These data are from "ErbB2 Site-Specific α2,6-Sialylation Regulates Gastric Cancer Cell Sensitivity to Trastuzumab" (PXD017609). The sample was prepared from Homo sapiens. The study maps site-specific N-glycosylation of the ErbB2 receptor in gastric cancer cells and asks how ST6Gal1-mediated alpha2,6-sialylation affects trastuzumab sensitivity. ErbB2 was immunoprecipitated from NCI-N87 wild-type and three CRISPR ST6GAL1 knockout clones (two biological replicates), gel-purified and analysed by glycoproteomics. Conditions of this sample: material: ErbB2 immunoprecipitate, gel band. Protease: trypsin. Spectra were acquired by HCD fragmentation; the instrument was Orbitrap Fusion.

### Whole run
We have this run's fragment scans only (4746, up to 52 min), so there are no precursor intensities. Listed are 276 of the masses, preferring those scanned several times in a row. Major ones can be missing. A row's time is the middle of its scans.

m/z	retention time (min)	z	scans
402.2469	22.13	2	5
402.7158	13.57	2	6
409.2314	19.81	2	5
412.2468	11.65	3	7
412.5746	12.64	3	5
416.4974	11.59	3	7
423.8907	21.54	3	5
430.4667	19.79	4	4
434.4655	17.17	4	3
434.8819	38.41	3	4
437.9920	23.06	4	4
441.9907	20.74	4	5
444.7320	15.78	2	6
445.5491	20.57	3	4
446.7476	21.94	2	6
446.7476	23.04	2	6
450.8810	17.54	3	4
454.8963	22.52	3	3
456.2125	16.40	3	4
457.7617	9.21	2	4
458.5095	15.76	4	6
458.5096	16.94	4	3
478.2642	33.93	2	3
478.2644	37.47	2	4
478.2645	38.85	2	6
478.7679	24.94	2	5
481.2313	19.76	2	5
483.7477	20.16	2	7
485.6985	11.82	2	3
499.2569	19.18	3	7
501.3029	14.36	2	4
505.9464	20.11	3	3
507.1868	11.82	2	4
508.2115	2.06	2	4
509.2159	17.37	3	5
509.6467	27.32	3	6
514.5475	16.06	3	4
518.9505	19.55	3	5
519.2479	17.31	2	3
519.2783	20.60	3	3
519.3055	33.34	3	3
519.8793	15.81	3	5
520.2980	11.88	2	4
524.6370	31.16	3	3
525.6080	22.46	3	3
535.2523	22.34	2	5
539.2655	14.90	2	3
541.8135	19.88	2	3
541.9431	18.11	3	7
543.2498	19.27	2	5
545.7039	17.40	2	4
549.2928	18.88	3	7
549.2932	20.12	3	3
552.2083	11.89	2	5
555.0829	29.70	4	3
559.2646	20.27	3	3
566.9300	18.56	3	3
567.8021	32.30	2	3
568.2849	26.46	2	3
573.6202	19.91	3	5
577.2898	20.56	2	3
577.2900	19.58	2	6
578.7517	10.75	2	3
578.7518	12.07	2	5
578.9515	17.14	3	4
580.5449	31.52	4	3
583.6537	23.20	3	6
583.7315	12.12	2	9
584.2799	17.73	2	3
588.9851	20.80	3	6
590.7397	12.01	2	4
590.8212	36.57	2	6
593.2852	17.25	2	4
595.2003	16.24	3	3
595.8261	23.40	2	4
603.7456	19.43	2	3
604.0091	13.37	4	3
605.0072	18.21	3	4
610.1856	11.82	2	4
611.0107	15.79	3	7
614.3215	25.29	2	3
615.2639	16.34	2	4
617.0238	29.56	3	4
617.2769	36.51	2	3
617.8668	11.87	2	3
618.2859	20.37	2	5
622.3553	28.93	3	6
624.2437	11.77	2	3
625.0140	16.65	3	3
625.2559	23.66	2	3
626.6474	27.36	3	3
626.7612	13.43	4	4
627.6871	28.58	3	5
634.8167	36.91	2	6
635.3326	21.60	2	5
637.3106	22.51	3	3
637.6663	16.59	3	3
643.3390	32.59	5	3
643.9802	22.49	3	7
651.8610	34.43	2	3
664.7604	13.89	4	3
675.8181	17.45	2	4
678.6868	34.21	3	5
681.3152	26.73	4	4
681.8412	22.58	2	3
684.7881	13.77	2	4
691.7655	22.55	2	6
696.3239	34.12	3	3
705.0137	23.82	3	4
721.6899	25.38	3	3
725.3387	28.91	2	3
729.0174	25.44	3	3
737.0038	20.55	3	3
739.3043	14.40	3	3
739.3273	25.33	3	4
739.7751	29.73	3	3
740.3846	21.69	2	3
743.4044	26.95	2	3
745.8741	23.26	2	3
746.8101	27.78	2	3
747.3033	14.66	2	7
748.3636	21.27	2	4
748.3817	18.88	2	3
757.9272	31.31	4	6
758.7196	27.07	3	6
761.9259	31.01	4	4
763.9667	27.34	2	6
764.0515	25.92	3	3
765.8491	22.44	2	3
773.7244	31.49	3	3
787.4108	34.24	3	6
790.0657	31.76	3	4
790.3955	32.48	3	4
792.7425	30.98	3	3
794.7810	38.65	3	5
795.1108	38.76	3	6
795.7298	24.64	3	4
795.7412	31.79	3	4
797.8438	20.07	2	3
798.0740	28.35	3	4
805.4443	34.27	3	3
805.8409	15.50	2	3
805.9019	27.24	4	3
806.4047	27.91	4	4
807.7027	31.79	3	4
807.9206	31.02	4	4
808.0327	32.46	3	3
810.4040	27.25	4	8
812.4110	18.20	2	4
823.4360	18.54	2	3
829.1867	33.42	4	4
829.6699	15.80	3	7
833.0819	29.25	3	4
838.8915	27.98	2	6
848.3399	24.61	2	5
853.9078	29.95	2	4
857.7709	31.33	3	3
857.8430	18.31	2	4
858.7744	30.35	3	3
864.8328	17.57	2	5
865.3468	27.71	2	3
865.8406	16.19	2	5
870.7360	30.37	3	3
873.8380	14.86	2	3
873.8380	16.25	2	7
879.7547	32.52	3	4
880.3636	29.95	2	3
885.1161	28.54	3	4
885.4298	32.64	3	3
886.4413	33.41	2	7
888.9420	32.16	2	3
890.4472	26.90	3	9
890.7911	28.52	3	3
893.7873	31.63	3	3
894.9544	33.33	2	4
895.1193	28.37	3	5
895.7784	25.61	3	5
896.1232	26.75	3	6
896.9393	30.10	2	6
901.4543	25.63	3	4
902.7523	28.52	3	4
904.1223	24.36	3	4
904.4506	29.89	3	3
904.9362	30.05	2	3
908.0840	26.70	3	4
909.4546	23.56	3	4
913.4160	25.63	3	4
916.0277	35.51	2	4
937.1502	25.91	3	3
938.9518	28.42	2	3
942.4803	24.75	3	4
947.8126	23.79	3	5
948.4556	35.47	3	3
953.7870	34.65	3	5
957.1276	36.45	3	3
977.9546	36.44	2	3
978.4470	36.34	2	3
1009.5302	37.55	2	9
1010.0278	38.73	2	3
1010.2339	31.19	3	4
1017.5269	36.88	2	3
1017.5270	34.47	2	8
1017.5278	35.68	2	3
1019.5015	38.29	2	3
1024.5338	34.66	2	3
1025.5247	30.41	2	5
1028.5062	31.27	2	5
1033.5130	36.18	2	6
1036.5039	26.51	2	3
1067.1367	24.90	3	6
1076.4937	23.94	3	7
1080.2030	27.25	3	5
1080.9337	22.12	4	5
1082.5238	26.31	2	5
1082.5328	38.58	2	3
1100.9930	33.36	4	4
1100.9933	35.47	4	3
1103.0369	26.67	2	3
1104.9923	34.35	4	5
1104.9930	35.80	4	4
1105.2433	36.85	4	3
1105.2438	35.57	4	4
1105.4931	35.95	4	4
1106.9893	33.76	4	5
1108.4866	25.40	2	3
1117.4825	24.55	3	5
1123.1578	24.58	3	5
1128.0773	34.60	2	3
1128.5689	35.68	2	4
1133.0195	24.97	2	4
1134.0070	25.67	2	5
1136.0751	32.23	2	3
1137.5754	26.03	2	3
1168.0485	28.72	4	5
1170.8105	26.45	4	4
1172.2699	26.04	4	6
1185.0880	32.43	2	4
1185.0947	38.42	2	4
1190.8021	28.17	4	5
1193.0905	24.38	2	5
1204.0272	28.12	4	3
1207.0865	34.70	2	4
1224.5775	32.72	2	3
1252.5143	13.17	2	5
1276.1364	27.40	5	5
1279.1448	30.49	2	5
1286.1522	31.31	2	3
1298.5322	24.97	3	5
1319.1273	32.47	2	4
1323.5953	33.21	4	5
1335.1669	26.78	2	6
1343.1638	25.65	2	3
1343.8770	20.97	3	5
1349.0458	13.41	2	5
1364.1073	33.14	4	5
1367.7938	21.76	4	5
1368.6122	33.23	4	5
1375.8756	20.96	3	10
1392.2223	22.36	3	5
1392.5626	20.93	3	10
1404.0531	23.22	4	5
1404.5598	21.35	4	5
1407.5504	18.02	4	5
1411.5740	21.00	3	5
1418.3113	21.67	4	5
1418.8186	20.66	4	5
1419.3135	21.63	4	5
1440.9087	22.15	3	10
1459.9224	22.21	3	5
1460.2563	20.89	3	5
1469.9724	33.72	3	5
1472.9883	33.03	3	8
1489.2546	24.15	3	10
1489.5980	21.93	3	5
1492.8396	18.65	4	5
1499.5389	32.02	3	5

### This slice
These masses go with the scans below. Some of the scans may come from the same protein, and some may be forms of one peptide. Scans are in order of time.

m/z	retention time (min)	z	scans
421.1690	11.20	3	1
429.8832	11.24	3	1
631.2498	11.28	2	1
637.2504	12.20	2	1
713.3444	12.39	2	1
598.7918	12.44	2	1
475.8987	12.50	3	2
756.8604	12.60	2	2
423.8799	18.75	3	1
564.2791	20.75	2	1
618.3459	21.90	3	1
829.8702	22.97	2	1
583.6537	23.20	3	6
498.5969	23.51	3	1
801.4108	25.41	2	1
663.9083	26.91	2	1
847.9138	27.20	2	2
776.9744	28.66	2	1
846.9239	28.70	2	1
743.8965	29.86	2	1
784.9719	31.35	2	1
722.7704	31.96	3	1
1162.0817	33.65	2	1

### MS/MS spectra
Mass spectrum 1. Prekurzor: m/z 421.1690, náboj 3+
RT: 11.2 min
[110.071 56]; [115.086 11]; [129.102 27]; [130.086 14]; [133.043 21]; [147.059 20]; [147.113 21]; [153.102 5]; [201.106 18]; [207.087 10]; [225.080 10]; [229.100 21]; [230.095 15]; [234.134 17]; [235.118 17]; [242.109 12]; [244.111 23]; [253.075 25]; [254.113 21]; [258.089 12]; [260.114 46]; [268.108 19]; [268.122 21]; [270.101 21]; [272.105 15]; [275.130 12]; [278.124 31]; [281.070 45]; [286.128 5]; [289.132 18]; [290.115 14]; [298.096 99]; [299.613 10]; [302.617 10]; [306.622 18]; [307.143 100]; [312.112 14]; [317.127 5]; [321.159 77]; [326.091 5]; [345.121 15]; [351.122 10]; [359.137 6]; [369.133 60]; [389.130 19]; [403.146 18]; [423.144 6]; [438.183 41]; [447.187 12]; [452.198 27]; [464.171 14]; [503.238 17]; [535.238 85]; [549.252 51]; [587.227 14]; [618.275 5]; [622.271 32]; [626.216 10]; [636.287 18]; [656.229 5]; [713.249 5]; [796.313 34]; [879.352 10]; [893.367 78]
Annotation: 147.113: y1; 307.143: y2; 438.183: y3; 535.238: y4; 268.122: y4²⁺; 622.271: y5; 796.313: y6; 893.367: y7; 447.187: y7²⁺; 369.133: b3; 129.102: y1-H2O; 130.086: y1-NH3; 289.132: y2-H2O; 290.115: y2-NH3; 351.122: b3-H2O; 359.137: internal PC[Propionamide]S; 389.130: internal PMC[Carbamidomethyl]; 587.227: internal PC[Propionamide]SPM; 110.071: imm(H); 133.043: imm(C(cam))
Assignment: AC[Carbamidomethyl]HPC[Propionamide]SPMC[Carbamidomethyl]K
P(correct): 0.90
Runners-up: none
Source protein: Receptor tyrosine-protein kinase erbB-2 (ERBB2, P04626)

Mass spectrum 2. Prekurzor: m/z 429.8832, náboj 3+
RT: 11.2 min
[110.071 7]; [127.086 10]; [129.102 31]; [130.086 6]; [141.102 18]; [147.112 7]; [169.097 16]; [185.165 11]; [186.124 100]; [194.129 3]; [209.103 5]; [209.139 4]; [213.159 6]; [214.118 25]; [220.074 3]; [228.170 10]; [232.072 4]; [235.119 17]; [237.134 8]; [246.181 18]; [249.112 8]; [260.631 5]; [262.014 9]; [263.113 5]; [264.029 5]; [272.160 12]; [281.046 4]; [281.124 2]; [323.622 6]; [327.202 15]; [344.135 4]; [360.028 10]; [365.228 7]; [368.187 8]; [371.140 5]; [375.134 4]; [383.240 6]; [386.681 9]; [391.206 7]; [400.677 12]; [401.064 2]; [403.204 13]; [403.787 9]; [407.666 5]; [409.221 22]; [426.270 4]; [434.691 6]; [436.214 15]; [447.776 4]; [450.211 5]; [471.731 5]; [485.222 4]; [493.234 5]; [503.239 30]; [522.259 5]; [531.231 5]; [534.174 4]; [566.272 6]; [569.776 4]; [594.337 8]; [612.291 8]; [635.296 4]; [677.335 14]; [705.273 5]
Annotation: nothing assigned
Assignment: no confident match

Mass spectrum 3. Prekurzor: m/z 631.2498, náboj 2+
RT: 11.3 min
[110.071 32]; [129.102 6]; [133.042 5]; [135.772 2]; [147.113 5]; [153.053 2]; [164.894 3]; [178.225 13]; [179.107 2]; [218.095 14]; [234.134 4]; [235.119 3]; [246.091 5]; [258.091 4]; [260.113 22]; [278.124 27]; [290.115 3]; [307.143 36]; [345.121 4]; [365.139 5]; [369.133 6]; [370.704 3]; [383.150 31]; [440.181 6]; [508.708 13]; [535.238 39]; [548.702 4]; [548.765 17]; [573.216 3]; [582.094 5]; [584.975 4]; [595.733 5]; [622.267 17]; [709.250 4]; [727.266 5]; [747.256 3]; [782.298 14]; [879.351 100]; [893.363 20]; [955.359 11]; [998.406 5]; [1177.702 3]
Same neutral mass as scan 1, at another charge and at about the same time. A modification may sit on another residue here, which would move the fragments between the two sites. Shared peaks include that scan's y1, y2, y4 and y5.
Annotation: 147.113: y1; 307.143: y2; 535.238: y4; 622.267: y5; 782.298: y6; 879.351: y7; 440.181: y7²⁺; 508.708: y8²⁺; 595.733: y9²⁺; 246.091: b2; 383.150: b3; 727.266: b6; 955.359: b8; 129.102: y1-H2O; 290.115: y2-NH3; 998.406: y8-H2O; 365.139: b3-H2O; 709.250: b6-H2O; 218.095: a2; 235.119: internal HP; 258.091: internal PC[Carbamidomethyl]; 345.121: internal PC[Carbamidomethyl]S; 573.216: internal PC[Carbamidomethyl]SPM; 110.071: imm(H); 133.042: imm(C(cam))
Assignment: AC[Propionamide]HPC[Carbamidomethyl]SPMC[Carbamidomethyl]K
P(correct): 0.90
Runners-up: none
Source protein: Receptor tyrosine-protein kinase erbB-2 (ERBB2, P04626)

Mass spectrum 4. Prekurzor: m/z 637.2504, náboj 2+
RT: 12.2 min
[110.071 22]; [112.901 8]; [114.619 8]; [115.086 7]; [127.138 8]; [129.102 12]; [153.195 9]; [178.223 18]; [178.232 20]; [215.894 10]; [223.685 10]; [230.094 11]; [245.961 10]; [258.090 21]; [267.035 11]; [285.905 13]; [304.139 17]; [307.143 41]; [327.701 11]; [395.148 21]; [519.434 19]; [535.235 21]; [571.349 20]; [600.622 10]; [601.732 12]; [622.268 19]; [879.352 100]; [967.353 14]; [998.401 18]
Against scan 1, this peptide measures about 12.00 Da heavier. The peaks in common include scan 1's y2, y4 and y5.
Annotation: 307.143: y2; 535.235: y4; 622.268: y5; 879.352: y7; 258.090: b2; 395.148: b3; 967.353: b8; 129.102: y1-H2O; 998.401: y8-H2O; 230.094: a2; 110.071: imm(H)
Assignment: [Delta:H(2)C(2)]-AC[Carbamidomethyl]HPC[Carbamidomethyl]SPMC[Carbamidomethyl]K
P(correct): 0.90
Runners-up: none
Source protein: Receptor tyrosine-protein kinase erbB-2 (ERBB2, P04626)

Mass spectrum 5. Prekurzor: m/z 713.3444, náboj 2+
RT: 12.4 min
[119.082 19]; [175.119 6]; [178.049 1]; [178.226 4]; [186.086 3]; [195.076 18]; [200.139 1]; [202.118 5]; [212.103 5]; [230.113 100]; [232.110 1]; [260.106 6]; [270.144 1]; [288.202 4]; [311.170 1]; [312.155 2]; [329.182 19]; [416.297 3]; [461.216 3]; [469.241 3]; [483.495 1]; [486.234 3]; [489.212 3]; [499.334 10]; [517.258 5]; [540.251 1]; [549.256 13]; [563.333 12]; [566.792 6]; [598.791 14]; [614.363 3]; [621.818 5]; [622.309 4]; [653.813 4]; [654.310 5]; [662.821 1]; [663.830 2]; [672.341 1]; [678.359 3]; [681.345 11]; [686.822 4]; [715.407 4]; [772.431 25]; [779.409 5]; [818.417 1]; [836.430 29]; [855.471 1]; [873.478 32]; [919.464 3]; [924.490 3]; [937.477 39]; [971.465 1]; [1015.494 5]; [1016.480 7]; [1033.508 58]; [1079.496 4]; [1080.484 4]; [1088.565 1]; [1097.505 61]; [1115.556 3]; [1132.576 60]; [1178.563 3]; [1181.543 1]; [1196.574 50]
Annotation: 175.119: y1; 288.202: y2; 416.297: y3; 563.333: y4; 678.359: y5; 779.409: y6; 836.430: y7; 937.477: y8; 469.241: y8²⁺; 1097.505: y9; 549.256: y9²⁺; 1196.574: y10; 598.791: y10²⁺; 662.821: y11²⁺; 230.113: b2; 329.182: b3; 489.212: b4; 499.334: y4-CH4SO; 614.363: y5-CH4SO; 715.407: y6-CH4SO; 772.431: y7-CH4SO; 818.417: y7-H2O; 873.478: y8-CH4SO; 919.464: y8-H2O; 1033.508: y9-CH4SO; 1079.496: y9-H2O; 1080.484: y9-NH3; 517.258: y9-CH4SO²⁺; 540.251: y9-H2O²⁺; 1132.576: y10-CH4SO; 1178.563: y10-H2O; 566.792: y10-CH4SO²⁺; 653.813: y11-H2O²⁺; 654.310: y11-NH3²⁺; 212.103: b2-H2O; 311.170: b3-H2O; 312.155: b3-NH3; 202.118: a2; 461.216: a4; 681.345: parent-CH4SO²⁺; 232.110: internal VC[Carbamidomethyl]-CO; 260.106: internal VC[Carbamidomethyl]
Assignment: TQVC[Carbamidomethyl]TGTDM[Oxidation]KLR
P(correct): 0.99
Runners-up: none
Source protein: Receptor tyrosine-protein kinase erbB-2 (ERBB2, P04626)

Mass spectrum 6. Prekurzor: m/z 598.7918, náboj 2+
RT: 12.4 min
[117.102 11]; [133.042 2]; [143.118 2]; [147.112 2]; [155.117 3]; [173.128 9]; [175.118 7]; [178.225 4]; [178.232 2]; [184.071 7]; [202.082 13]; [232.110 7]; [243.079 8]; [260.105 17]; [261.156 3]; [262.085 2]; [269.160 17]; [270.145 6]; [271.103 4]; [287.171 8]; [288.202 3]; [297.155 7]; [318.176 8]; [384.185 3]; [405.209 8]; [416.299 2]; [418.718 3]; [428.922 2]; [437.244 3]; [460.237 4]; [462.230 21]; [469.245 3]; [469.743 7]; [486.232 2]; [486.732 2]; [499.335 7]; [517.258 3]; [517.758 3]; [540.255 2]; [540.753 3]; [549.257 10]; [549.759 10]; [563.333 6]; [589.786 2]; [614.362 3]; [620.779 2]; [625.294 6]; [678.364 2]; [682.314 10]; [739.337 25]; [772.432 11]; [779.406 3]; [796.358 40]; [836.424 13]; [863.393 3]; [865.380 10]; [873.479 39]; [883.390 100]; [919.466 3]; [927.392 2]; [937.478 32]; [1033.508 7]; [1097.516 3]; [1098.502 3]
Against scan 5, this peptide measures about 229.11 Da lighter. Shared peaks include that scan's y4, y5, y6, y7, y8, y8²⁺, y9 and y9²⁺. Shifted by that mass: that scan's b4 to 260.105 (b2 here).
Annotation: 175.118: y1; 288.202: y2; 416.299: y3; 563.333: y4; 678.364: y5; 779.406: y6; 836.424: y7; 418.718: y7²⁺; 937.478: y8; 469.245: y8²⁺; 1097.516: y9; 549.257: y9²⁺; 260.105: b2; 499.335: y4-CH4SO; 614.362: y5-CH4SO; 772.432: y7-CH4SO; 873.479: y8-CH4SO; 919.466: y8-H2O; 437.244: y8-CH4SO²⁺; 460.237: y8-H2O²⁺; 1033.508: y9-CH4SO; 517.258: y9-CH4SO²⁺; 540.255: y9-H2O²⁺; 232.110: a2; 589.786: parent-H2O²⁺; 133.042: imm(C(cam)); 517.758: y9-CH4SO²⁺+i; 540.753: y9-H2O²⁺+i; 549.759: y9²⁺+i
Assignment: VC[Carbamidomethyl]TGTDM[Oxidation]KLR
P(correct): 0.99
Runners-up: none
Source protein: Receptor tyrosine-protein kinase erbB-2 (ERBB2, P04626)

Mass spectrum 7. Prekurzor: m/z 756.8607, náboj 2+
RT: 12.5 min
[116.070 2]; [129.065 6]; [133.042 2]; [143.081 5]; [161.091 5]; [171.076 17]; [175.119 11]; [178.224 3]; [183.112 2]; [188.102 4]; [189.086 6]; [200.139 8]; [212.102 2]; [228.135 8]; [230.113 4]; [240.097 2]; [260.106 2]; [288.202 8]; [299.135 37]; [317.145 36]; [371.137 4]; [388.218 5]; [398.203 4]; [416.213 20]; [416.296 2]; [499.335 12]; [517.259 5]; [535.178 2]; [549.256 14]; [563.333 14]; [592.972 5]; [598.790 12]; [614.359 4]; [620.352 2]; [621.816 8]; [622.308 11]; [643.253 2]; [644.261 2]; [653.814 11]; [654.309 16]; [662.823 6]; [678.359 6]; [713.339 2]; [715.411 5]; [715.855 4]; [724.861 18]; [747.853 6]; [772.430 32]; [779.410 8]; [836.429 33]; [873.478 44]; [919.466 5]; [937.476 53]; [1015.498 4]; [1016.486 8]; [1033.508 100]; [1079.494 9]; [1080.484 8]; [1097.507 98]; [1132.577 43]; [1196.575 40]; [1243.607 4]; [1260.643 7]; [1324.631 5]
Against scan 5, this peptide measures about 87.03 Da heavier. Recurring here: that scan's y6, y7, y8, y9, y9²⁺, y10, y10²⁺ and y11²⁺. Moved by the same mass: that scan's b2 to 317.145 (b3 here), b3 to 416.213 (b4 here).
Annotation: 175.119: y1; 288.202: y2; 416.296: y3; 563.333: y4; 678.359: y5; 779.410: y6; 836.429: y7; 937.476: y8; 1097.507: y9; 549.256: y9²⁺; 1196.575: y10; 598.790: y10²⁺; 1324.631: y11; 662.823: y11²⁺; 713.339: y12²⁺; 189.086: b2; 317.145: b3; 416.213: b4; 499.335: y4-CH4SO; 614.359: y5-CH4SO; 715.411: y6-CH4SO; 772.430: y7-CH4SO; 873.478: y8-CH4SO; 919.466: y8-H2O; 1033.508: y9-CH4SO; 1079.494: y9-H2O; 1080.484: y9-NH3; 517.259: y9-CH4SO²⁺; 1132.577: y10-CH4SO; 1260.643: y11-CH4SO; 653.814: y11-H2O²⁺; 654.309: y11-NH3²⁺; 171.076: b2-H2O; 299.135: b3-H2O; 398.203: b4-H2O; 161.091: a2; 388.218: a4; 724.861: parent-CH4SO²⁺; 747.853: parent-H2O²⁺; 200.139: internal QV-CO; 212.102: internal TQ-H2O; 228.135: internal QV; 230.113: internal TQ; 260.106: internal VC[Carbamidomethyl]; 133.042: imm(C(cam))
Assignment: STQVC[Carbamidomethyl]TGTDM[Oxidation]KLR
P(correct): 0.99
Runners-up: none
Source protein: Receptor tyrosine-protein kinase erbB-2 (ERBB2, P04626)

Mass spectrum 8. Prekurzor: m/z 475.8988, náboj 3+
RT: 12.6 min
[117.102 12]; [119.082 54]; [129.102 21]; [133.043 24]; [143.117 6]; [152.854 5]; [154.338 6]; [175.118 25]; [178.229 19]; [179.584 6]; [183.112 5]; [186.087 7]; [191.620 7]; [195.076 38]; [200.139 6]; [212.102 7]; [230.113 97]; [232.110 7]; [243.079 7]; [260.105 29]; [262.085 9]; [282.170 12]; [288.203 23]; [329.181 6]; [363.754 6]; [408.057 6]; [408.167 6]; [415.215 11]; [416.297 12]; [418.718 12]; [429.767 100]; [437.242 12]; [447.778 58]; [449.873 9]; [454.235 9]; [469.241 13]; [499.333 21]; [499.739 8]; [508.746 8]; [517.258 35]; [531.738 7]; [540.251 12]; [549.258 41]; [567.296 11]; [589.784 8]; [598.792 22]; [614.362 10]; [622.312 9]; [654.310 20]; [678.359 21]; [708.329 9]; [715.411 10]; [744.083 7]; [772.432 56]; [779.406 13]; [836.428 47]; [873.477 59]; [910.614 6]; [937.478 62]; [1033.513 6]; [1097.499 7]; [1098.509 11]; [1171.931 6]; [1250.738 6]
Same neutral mass as scan 5, in a different charge state and at about the same time. Shared peaks include scan 5's y5, y6, y7, y8, y8²⁺, y9, y9²⁺ and y10²⁺.
Annotation: 175.118: y1; 288.203: y2; 416.297: y3; 282.170: y4²⁺; 678.359: y5; 779.406: y6; 836.428: y7; 418.718: y7²⁺; 937.478: y8; 469.241: y8²⁺; 1097.499: y9; 549.258: y9²⁺; 598.792: y10²⁺; 230.113: b2; 329.181: b3; 200.139: y3-NH3²⁺; 499.333: y4-CH4SO; 614.362: y5-CH4SO; 715.411: y6-CH4SO; 772.432: y7-CH4SO; 873.477: y8-CH4SO; 437.242: y8-CH4SO²⁺; 1033.513: y9-CH4SO; 517.258: y9-CH4SO²⁺; 540.251: y9-H2O²⁺; 589.784: y10-H2O²⁺; 654.310: y11-NH3²⁺; 212.102: b2-H2O; 133.043: imm(C(cam))
Assignment: TQVC[Carbamidomethyl]TGTDM[Oxidation]KLR
P(correct): 0.99
Runners-up: none
Source protein: Receptor tyrosine-protein kinase erbB-2 (ERBB2, P04626)

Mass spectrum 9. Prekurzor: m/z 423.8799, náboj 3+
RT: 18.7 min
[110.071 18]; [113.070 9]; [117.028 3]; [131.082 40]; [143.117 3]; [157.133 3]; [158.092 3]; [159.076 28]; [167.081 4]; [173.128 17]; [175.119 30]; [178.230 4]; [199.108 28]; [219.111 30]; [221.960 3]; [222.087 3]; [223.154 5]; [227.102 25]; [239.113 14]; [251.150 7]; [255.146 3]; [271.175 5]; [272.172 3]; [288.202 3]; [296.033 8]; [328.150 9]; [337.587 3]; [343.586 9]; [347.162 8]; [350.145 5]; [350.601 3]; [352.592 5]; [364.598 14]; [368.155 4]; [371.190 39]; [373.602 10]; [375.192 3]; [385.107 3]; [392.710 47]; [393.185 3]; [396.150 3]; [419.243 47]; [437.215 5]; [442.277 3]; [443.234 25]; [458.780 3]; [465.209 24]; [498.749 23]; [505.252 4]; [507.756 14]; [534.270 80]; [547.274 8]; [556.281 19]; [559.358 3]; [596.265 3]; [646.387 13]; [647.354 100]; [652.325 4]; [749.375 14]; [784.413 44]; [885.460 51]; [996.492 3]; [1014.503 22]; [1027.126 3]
Annotation: 175.119: y1; 288.202: y2; 419.243: y3; 534.270: y4; 647.354: y5; 784.413: y6; 392.710: y6²⁺; 885.460: y7; 443.234: y7²⁺; 1014.503: y8; 507.756: y8²⁺; 556.281: y9²⁺; 371.190: y9³⁺; 159.076: b2; 158.092: y1-NH3; 271.175: y2-NH3; 996.492: y8-H2O; 498.749: y8-H2O²⁺; 547.274: y9-H2O²⁺; 131.082: a2; 199.108: internal PE-CO; 223.154: internal HL-CO; 227.102: internal PE; 239.113: internal TH; 251.150: internal HL; 328.150: internal PET; 350.145: internal ETH-H2O; 368.155: internal ETH; 465.209: internal PETH; 110.071: imm(H)
Assignment: ASPETHLDMLR
P(correct): 0.99
Runners-up: none
Source protein: Receptor tyrosine-protein kinase erbB-2 (ERBB2, P04626)

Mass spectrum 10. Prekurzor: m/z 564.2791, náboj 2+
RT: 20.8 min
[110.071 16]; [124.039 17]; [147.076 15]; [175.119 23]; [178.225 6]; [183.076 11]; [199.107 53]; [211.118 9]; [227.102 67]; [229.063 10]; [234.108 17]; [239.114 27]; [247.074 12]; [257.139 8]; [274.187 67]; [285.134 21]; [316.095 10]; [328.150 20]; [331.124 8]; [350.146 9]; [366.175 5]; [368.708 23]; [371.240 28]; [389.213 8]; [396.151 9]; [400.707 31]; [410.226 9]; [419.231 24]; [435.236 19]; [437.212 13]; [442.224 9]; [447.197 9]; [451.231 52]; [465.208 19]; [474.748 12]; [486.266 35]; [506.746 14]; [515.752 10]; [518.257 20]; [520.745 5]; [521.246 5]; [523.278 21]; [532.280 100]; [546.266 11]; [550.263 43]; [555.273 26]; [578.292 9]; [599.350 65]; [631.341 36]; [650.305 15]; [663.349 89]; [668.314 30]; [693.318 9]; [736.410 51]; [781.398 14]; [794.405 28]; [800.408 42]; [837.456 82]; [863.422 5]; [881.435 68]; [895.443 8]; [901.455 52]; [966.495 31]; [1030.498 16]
Annotation: 175.119: y1; 435.236: y3; 550.263: y4; 663.349: y5; 800.408: y6; 400.707: y6²⁺; 901.455: y7; 451.231: y7²⁺; 1030.498: y8; 515.752: y8²⁺; 227.102: b2; 328.150: b3; 465.208: b4; 578.292: b5; 693.318: b6; 371.240: y3-CH4SO; 486.266: y4-CH4SO; 599.350: y5-CH4SO; 736.410: y6-CH4SO; 368.708: y6-CH4SO²⁺; 837.456: y7-CH4SO; 419.231: y7-CH4SO²⁺; 442.224: y7-H2O²⁺; 966.495: y8-CH4SO; 506.746: y8-H2O²⁺; 447.197: b4-H2O; 199.107: a2; 437.212: a4; 532.280: parent-CH4SO²⁺; 555.273: parent-H2O²⁺; 366.175: internal HLD; 110.071: imm(H)
Assignment: PETHLDM[Oxidation]LR
P(correct): 0.99
Runners-up: none
Source protein: Receptor tyrosine-protein kinase erbB-2 (ERBB2, P04626)

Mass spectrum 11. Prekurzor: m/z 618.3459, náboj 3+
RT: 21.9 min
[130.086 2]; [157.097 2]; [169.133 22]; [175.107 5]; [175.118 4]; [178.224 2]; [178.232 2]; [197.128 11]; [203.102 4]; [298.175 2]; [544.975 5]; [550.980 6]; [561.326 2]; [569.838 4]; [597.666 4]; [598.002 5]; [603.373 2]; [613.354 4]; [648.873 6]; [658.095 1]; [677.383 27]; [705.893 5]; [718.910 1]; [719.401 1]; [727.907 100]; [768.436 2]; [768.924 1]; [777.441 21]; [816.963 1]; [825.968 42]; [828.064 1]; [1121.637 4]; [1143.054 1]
Annotation: 175.118: y1; 569.838: y10²⁺; 613.354: y11²⁺; 648.873: y12²⁺; 677.383: y13²⁺; 727.907: y14²⁺; 777.441: y15²⁺; 825.968: y16²⁺; 550.980: y16³⁺; 203.102: b2; 1121.637: y10-NH3; 561.326: y10-NH3²⁺; 768.436: y15-H2O²⁺; 768.924: y15-NH3²⁺; 816.963: y16-H2O²⁺; 175.107: a2; 169.133: internal PV-CO; 197.128: internal PV; 298.175: internal TPV
Assignment: TTPVTGASPGGLRELQLR
P(correct): 0.99
Runners-up: none
Source protein: Receptor tyrosine-protein kinase erbB-2 (ERBB2, P04626)

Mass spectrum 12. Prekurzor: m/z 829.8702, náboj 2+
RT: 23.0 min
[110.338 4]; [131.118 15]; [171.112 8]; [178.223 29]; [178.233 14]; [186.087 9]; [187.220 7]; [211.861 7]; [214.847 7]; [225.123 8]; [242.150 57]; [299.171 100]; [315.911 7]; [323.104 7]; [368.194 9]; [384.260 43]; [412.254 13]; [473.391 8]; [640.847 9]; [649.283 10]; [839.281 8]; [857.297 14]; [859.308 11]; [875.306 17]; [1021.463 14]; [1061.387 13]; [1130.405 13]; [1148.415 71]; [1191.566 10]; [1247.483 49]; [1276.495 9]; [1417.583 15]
Annotation: nothing assigned
Assignment: no reliable match

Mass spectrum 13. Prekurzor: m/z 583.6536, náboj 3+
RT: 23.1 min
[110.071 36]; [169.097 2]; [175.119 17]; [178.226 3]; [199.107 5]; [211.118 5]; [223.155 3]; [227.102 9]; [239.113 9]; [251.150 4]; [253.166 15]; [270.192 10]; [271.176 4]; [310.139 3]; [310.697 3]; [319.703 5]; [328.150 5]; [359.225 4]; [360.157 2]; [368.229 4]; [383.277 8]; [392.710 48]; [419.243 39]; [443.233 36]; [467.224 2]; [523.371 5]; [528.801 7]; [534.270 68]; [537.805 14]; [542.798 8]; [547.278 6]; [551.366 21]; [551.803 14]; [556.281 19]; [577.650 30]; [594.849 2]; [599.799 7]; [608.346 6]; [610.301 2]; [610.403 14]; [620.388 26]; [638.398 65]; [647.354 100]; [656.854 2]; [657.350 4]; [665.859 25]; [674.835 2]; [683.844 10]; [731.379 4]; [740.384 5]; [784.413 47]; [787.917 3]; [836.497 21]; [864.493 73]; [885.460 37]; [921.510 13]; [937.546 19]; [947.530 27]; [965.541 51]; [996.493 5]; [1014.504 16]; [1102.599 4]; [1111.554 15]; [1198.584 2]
Against scan 9, the neutral mass is about 479.32 Da heavier. The peaks in common include that scan's y4, y5, y6, y6²⁺, y7, y7²⁺, y8 and y9²⁺. Moved by the same mass: scan 9's b2 to 638.398 (b6 here).
Annotation: 175.119: y1; 419.243: y3; 534.270: y4; 647.354: y5; 784.413: y6; 392.710: y6²⁺; 885.460: y7; 443.233: y7²⁺; 1014.504: y8; 1111.554: y9; 556.281: y9²⁺; 1198.584: y10; 599.799: y10²⁺; 683.844: y12²⁺; 740.384: y13²⁺; 270.192: b2; 383.277: b3; 551.366: b5; 638.398: b6; 319.703: b6²⁺; 368.229: b7²⁺; 864.493: b8; 965.541: b9; 1102.599: b10; 551.803: b10²⁺; 608.346: b11²⁺; 665.859: b12²⁺; 731.379: b13²⁺; 787.917: b14²⁺; 271.176: y2-NH3; 996.493: y8-H2O; 547.278: y9-H2O²⁺; 674.835: y12-H2O²⁺; 253.166: b2-NH3; 620.388: b6-H2O; 310.697: b6-H2O²⁺; 359.225: b7-H2O²⁺; 947.530: b9-H2O; 542.798: b10-H2O²⁺; 656.854: b12-H2O²⁺; 657.350: b12-NH3²⁺; 523.371: a5; 610.403: a6; 836.497: a8; 937.546: a9; 577.650: parent-H2O³⁺; 169.097: internal PA; 199.107: internal PE-CO; 211.118: internal TH-CO; 223.155: internal HL-CO; 227.102: internal PE; 239.113: internal TH; 251.150: internal HL; 310.139: internal PET-H2O; 328.150: internal PET; 360.157: internal LDM; 467.224: internal THLD; 110.071: imm(H)
Assignment: LRLPASPETHLDMLR
P(correct): 0.99
Runners-up: none
Source protein: Receptor tyrosine-protein kinase erbB-2 (ERBB2, P04626)

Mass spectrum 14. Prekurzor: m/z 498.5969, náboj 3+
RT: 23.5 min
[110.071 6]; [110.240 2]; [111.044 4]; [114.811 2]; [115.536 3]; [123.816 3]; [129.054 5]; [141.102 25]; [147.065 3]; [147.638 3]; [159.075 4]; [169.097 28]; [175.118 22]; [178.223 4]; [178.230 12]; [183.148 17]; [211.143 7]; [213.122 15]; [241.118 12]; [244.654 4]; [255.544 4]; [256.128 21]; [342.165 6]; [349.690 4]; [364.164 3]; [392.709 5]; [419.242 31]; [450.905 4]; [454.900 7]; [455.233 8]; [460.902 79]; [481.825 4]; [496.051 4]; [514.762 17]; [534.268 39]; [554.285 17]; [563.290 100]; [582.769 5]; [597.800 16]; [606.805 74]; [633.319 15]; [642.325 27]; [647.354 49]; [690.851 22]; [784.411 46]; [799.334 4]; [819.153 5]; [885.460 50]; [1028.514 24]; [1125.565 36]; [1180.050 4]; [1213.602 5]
Compared with scan 9, this peptide measures about 224.15 Da heavier. Recurring here: scan 9's y1, y3, y4, y5, y6, y6²⁺ and y7.
Annotation: 175.118: y1; 419.242: y3; 534.268: y4; 647.354: y5; 784.411: y6; 392.709: y6²⁺; 885.460: y7; 1028.514: y8; 514.762: y8²⁺; 1125.565: y9; 563.290: y9²⁺; 606.805: y10²⁺; 642.325: y11²⁺; 690.851: y12²⁺; 460.902: y12³⁺; 211.143: b2; 554.285: y9-H2O²⁺; 597.800: y10-H2O²⁺; 633.319: y11-H2O²⁺; 183.148: a2; 141.102: internal PA-CO; 159.075: internal AS; 169.097: internal PA; 213.122: internal PE[Methyl]-CO; 241.118: internal PE[Methyl]; 256.128: internal PAS; 342.165: internal PE[Methyl]T; 110.071: imm(H)
Assignment: LPASPE[Methyl]THLDMLR
P(correct): 0.90
Runners-up: none
Source protein: Receptor tyrosine-protein kinase erbB-2 (ERBB2, P04626)

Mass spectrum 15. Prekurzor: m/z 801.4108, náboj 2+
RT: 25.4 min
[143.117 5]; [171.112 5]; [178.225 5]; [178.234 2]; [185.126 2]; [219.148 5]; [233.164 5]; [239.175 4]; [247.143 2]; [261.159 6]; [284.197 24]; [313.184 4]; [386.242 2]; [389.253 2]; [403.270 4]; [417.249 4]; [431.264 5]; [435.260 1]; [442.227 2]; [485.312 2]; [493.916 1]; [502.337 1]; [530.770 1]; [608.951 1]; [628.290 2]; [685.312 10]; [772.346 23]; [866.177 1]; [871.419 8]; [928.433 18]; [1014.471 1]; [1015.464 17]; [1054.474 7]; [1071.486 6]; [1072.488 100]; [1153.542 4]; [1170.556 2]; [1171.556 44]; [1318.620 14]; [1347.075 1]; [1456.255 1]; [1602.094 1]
Annotation: nothing assigned
Assignment: no confident match

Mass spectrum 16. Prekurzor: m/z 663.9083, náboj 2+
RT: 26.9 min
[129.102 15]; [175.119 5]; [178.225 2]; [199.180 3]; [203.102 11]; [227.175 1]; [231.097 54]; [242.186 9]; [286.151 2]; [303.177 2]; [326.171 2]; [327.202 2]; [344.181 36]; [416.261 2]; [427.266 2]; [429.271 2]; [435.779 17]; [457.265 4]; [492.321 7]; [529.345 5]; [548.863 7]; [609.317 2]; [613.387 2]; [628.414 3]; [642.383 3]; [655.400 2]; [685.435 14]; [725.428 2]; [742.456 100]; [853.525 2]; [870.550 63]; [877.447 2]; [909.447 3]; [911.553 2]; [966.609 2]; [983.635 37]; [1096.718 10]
Annotation: 175.119: y1; 303.177: y2; 416.261: y3; 529.345: y4; 628.414: y5; 685.435: y6; 742.456: y7; 870.550: y8; 435.779: y8²⁺; 983.635: y9; 492.321: y9²⁺; 1096.718: y10; 548.863: y10²⁺; 613.387: y11²⁺; 231.097: b2; 344.181: b3; 457.265: b4; 642.383: b6; 911.553: b9; 286.151: y2-NH3; 725.428: y7-NH3; 853.525: y8-NH3; 427.266: y8-NH3²⁺; 966.609: y9-NH3; 326.171: b3-H2O; 203.102: a2; 429.271: a4; 655.400: parent-NH3²⁺; 199.180: internal IL-CO; 227.175: internal IL; 242.186: internal LK; 327.202: internal GGVL
Assignment: TEILKGGVLIQR
P(correct): 0.99
Runners-up: none
Source protein: Receptor tyrosine-protein kinase erbB-2 (ERBB2, P04626)

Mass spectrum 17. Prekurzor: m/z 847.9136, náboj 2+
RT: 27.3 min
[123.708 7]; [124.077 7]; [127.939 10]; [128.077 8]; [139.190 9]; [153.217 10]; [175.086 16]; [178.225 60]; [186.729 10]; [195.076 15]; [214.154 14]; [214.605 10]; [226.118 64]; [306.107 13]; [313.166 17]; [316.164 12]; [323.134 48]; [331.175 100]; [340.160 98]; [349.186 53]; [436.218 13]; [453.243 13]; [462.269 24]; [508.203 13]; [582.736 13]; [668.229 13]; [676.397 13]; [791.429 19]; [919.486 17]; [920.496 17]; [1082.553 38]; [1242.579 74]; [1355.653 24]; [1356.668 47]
Annotation: 349.186: y2; 462.269: y3; 676.397: y5; 791.429: y6; 919.486: y7; 1082.553: y8; 1242.579: y9; 1355.653: y10; 340.160: b3; 453.243: b4; 331.175: y2-H2O; 195.076: b2-NH3; 323.134: b3-NH3; 436.218: b4-NH3; 226.118: internal PQ; 316.164: internal LW[Oxidation]; 508.203: internal YQDT; 920.496: y7+i
Assignment: NPQLC[Carbamidomethyl]YQDTILW[Oxidation]K
P(correct): 0.75
Runners-up: none of these 0.25
Source protein: Receptor tyrosine-protein kinase erbB-2 (ERBB2, P04626), if the peptide is right

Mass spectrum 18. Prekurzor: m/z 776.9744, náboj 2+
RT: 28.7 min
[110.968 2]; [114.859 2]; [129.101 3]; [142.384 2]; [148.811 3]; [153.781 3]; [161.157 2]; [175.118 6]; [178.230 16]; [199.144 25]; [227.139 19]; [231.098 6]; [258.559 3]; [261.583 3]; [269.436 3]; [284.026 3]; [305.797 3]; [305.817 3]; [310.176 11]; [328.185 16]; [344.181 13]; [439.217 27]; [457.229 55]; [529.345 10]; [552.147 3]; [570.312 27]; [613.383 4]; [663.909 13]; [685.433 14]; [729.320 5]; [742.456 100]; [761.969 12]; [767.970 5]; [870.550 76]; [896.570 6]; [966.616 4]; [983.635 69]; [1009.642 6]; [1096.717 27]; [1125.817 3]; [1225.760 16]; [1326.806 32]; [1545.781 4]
Compared with scan 16, this peptide measures about 226.13 Da heavier. Recurring here: scan 16's y1, y4, y6, y7, y8, y9, y10 and y11²⁺. Moved by the same mass: that scan's b2 to 457.229 (b4 here), b3 to 570.312 (b5 here).
Annotation: 175.118: y1; 529.345: y4; 685.433: y6; 742.456: y7; 870.550: y8; 983.635: y9; 1096.717: y10; 1225.760: y11; 613.383: y11²⁺; 1326.806: y12; 663.909: y12²⁺; 227.139: b2; 328.185: b3; 457.229: b4; 570.312: b5; 966.616: y9-NH3; 310.176: b3-H2O; 439.217: b4-H2O; 199.144: a2; 767.970: parent-H2O²⁺; 231.098: internal TE; 344.181: internal LTE
Assignment: [Delta:H(2)C(2)]-SLTEILKGGVLIQR
P(correct): 0.85
Runners-up: none of these 0.15
Source protein: Receptor tyrosine-protein kinase erbB-2 (ERBB2, P04626)

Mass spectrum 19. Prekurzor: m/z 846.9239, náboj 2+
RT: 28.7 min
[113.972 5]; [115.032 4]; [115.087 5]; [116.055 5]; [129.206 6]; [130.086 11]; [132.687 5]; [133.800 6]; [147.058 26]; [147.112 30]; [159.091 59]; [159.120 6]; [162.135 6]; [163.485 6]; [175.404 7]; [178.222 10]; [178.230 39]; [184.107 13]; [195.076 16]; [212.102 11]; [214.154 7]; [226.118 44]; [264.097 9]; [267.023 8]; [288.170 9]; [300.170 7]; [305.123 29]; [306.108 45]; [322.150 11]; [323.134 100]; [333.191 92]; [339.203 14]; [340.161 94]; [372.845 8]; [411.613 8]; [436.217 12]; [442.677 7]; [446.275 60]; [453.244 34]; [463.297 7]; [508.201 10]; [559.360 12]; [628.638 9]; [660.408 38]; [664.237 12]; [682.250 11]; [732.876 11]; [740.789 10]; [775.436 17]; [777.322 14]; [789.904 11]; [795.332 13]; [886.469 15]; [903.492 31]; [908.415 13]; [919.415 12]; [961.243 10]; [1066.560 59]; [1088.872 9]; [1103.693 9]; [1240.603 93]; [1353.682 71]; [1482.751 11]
Annotation: 147.112: y1; 333.191: y2; 446.275: y3; 559.360: y4; 660.408: y5; 775.436: y6; 903.492: y7; 1066.560: y8; 1240.603: y9; 1353.682: y10; 789.904: y12²⁺; 212.102: b2; 340.161: b3; 453.244: b4; 130.086: y1-NH3; 886.469: y7-NH3; 195.076: b2-NH3; 322.150: b3-H2O; 323.134: b3-NH3; 436.217: b4-NH3; 184.107: a2; 226.118: internal PQ; 300.170: internal LW; 339.203: internal PQL; 508.201: internal YQDT; 159.091: imm(W)
Assignment: NPQLC[Propionamide]YQDTILWK
P(correct): 0.90
Runners-up: none
Source protein: Receptor tyrosine-protein kinase erbB-2 (ERBB2, P04626)

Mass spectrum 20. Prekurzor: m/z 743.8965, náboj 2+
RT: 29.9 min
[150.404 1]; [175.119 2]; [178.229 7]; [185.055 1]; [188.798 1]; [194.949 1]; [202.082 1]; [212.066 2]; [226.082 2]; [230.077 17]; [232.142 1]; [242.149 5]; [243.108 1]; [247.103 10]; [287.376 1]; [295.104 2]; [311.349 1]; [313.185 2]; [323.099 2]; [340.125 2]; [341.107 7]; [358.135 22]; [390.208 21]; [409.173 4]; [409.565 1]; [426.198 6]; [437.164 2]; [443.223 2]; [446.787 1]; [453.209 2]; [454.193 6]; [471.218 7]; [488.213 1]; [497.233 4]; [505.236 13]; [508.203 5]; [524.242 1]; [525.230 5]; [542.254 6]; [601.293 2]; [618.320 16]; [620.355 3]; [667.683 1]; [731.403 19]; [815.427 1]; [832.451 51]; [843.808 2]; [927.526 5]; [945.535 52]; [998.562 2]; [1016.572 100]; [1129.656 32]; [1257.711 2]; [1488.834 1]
Annotation: 175.119: y1; 390.208: y3; 505.236: y4; 618.320: y5; 731.403: y6; 832.451: y7; 945.535: y8; 1016.572: y9; 1129.656: y10; 1257.711: y11; 230.077: b2; 358.135: b3; 471.218: b4; 542.254: b5; 488.213: y4-NH3; 601.293: y5-NH3; 815.427: y7-NH3; 927.526: y8-H2O; 998.562: y9-H2O; 620.355: y11-H2O²⁺; 212.066: b2-H2O; 340.125: b3-H2O; 341.107: b3-NH3; 453.209: b4-H2O; 454.193: b4-NH3; 524.242: b5-H2O; 525.230: b5-NH3; 202.082: a2; 443.223: a4; 242.149: internal QL; 313.185: internal QLA
Assignment: NN[Deamidated]QLALTLIDTNR
P(correct): 0.75
Runners-up: N[Deamidated]NQLALTLIDTNR 0.25
Source protein: Receptor tyrosine-protein kinase erbB-2 (ERBB2, P04626)

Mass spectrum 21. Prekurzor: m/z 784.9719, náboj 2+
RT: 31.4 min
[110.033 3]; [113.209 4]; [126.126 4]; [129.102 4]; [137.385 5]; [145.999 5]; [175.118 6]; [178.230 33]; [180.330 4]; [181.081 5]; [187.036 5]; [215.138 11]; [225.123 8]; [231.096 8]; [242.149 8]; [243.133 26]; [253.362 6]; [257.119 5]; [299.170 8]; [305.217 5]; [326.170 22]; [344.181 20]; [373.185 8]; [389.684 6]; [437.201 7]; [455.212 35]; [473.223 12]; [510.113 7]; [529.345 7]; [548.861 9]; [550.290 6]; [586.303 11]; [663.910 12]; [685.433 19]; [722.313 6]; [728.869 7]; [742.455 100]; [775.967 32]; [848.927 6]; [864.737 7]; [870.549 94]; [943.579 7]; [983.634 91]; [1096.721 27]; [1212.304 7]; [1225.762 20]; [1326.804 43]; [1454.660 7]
Relative to scan 18, this peptide measures about 16.00 Da heavier. Shared peaks include that scan's y6, y7, y8, y9, y10, y11, y12 and y12²⁺. Shifted by that mass: scan 18's b2 to 243.133, b3 to 344.181, b4 to 473.223, b5 to 586.303.
Annotation: 175.118: y1; 529.345: y4; 685.433: y6; 742.455: y7; 870.549: y8; 983.634: y9; 1096.721: y10; 548.861: y10²⁺; 1225.762: y11; 1326.804: y12; 663.910: y12²⁺; 243.133: b2; 344.181: b3; 473.223: b4; 586.303: b5; 225.123: b2-H2O; 326.170: b3-H2O; 455.212: b4-H2O; 215.138: a2; 775.967: parent-H2O²⁺; 231.096: internal TE; 242.149: internal IQ
Assignment: [Acetyl]-SLTEILKGGVLIQR
P(correct): 0.85
Runners-up: none of these 0.15
Source protein: Receptor tyrosine-protein kinase erbB-2 (ERBB2, P04626)

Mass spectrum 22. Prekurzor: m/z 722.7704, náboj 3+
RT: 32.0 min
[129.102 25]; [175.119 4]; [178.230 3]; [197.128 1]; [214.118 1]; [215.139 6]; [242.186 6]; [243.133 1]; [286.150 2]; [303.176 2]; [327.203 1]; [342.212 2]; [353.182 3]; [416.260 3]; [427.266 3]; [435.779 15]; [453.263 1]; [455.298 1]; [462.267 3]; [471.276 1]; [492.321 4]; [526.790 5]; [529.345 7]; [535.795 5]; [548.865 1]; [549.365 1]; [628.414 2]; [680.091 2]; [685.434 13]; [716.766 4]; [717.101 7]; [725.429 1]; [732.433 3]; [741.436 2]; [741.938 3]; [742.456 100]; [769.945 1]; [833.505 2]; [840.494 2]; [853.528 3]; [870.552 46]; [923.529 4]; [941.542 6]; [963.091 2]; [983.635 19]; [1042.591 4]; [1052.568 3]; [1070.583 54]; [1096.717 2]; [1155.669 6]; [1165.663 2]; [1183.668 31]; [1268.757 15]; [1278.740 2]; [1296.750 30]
Compared with scan 16, the neutral mass is about 839.49 Da heavier. Recurring here: that scan's y6, y7, y8, y8²⁺, y9, y9²⁺, y10 and y10²⁺. Moved by the same mass: that scan's b2 to 1070.583 (b9 here), b3 to 1183.668 (b10 here), b4 to 1296.750 (b11 here).
Annotation: 175.119: y1; 303.176: y2; 416.260: y3; 529.345: y4; 628.414: y5; 685.434: y6; 742.456: y7; 870.552: y8; 435.779: y8²⁺; 983.635: y9; 492.321: y9²⁺; 1096.717: y10; 548.865: y10²⁺; 243.133: b2; 840.494: b7; 941.542: b8; 471.276: b8²⁺; 1070.583: b9; 535.795: b9²⁺; 1183.668: b10; 1296.750: b11; 741.436: b13²⁺; 769.945: b14²⁺; 286.150: y2-NH3; 725.429: y7-NH3; 853.528: y8-NH3; 427.266: y8-NH3²⁺; 833.505: y15-NH3²⁺; 353.182: b3-H2O; 923.529: b8-H2O; 462.267: b8-H2O²⁺; 1052.568: b9-H2O; 526.790: b9-H2O²⁺; 1165.663: b10-H2O; 1278.740: b11-H2O; 732.433: b13-H2O²⁺; 215.139: a2; 1042.591: a9; 1155.669: a10; 1268.757: a11; 716.766: parent-H2O³⁺; 717.101: parent-NH3³⁺; 214.118: internal GGV; 242.186: internal LK; 327.203: internal GGVL; 342.212: internal KGGV; 549.365: y10²⁺+i; 741.938: b13²⁺+i
Assignment: ELQLRSLTEILKGGVLIQR
P(correct): 0.99
Runners-up: none
Source protein: Receptor tyrosine-protein kinase erbB-2 (ERBB2, P04626)

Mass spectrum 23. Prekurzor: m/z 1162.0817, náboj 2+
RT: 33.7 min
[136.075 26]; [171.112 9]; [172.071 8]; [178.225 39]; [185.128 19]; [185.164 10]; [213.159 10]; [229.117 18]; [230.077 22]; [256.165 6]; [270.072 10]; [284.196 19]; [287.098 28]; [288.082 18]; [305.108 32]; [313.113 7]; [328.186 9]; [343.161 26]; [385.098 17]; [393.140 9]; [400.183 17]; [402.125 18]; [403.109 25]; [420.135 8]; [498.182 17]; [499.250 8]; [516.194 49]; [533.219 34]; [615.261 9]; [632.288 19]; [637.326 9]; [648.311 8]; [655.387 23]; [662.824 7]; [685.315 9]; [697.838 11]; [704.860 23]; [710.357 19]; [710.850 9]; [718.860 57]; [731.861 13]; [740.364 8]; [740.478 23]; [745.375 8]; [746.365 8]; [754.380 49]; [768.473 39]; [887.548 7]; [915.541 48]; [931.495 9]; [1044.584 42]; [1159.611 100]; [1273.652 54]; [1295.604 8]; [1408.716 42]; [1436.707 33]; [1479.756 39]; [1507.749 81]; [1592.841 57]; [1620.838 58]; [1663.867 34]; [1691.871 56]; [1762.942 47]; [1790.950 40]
Annotation: 305.108: y3; 420.135: y4; 533.219: y5; 632.288: y6; 213.159: b2; 655.387: b6; 768.473: b7; 915.541: b8; 1044.584: b9; 1159.611: b10; 1273.652: b11; 637.326: b11²⁺; 1436.707: b12; 718.860: b12²⁺; 1507.749: b13; 754.380: b13²⁺; 1620.838: b14; 1691.871: b15; 1790.950: b16; 287.098: y3-H2O; 288.082: y3-NH3; 402.125: y4-H2O; 403.109: y4-NH3; 516.194: y5-NH3; 615.261: y6-NH3; 685.315: y7-H2O; 745.375: b13-H2O²⁺; 185.164: a2; 740.478: a7; 887.548: a8; 1408.716: a12; 1479.756: a13; 1592.841: a14; 1663.867: a15; 1762.942: a16; 171.112: internal AV; 172.071: internal NG; 185.128: internal AL; 229.117: internal LD; 230.077: internal DN; 256.165: internal ALA; 284.196: internal LAV; 328.186: internal VLD; 343.161: internal LDN; 393.140: internal DNY; 400.183: internal LDNG; 136.075: imm(Y)
Assignment: IVRGTQLFEDNYALAVLDNGD
P(correct): 0.99
Runners-up: none
Source protein: Receptor tyrosine-protein kinase erbB-2 (ERBB2, P04626)

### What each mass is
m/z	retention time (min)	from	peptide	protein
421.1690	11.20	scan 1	AC[Carbamidomethyl]HPC[Propionamide]SPMC[Carbamidomethyl]K	ERBB2
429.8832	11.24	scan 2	not assigned	-
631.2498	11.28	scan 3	AC[Propionamide]HPC[Carbamidomethyl]SPMC[Carbamidomethyl]K	ERBB2
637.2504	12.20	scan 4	[Delta:H(2)C(2)]-AC[Carbamidomethyl]HPC[Carbamidomethyl]SPMC[Carbamidomethyl]K	ERBB2
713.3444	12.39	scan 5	TQVC[Carbamidomethyl]TGTDM[Oxidation]KLR	ERBB2
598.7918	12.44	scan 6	VC[Carbamidomethyl]TGTDM[Oxidation]KLR	ERBB2
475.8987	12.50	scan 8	TQVC[Carbamidomethyl]TGTDM[Oxidation]KLR	ERBB2
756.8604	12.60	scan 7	STQVC[Carbamidomethyl]TGTDM[Oxidation]KLR	ERBB2
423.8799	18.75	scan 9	ASPETHLDMLR	ERBB2
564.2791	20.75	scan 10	PETHLDM[Oxidation]LR	ERBB2
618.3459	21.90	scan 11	TTPVTGASPGGLRELQLR	ERBB2
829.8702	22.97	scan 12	not assigned	-
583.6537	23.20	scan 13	LRLPASPETHLDMLR	ERBB2
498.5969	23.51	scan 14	LPASPE[Methyl]THLDMLR	ERBB2
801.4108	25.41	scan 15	not assigned	-
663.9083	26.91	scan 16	TEILKGGVLIQR	ERBB2
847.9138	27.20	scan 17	NPQLC[Carbamidomethyl]YQDTILW[Oxidation]K (uncertain)	ERBB2, if the peptide is right
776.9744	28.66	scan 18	[Delta:H(2)C(2)]-SLTEILKGGVLIQR	ERBB2
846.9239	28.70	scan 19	NPQLC[Propionamide]YQDTILWK	ERBB2
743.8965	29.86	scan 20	NN[Deamidated]QLALTLIDTNR (site uncertain)	ERBB2
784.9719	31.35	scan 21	[Acetyl]-SLTEILKGGVLIQR	ERBB2
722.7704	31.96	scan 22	ELQLRSLTEILKGGVLIQR	ERBB2
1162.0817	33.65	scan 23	IVRGTQLFEDNYALAVLDNGD	ERBB2

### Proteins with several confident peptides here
- Scans 1, 3, 4, 5, 6, 7, 8, 9, 10, 11, 13, 14, 16, 18, 19, 20, 21, 22 and 23: 15 peptides of Receptor tyrosine-protein kinase erbB-2 (ERBB2, P04626). These scans cover residues 22-47, 101-121, 126-170, 176-188 and 191-200 of its 1255 residues. Scan 17 may belong here too.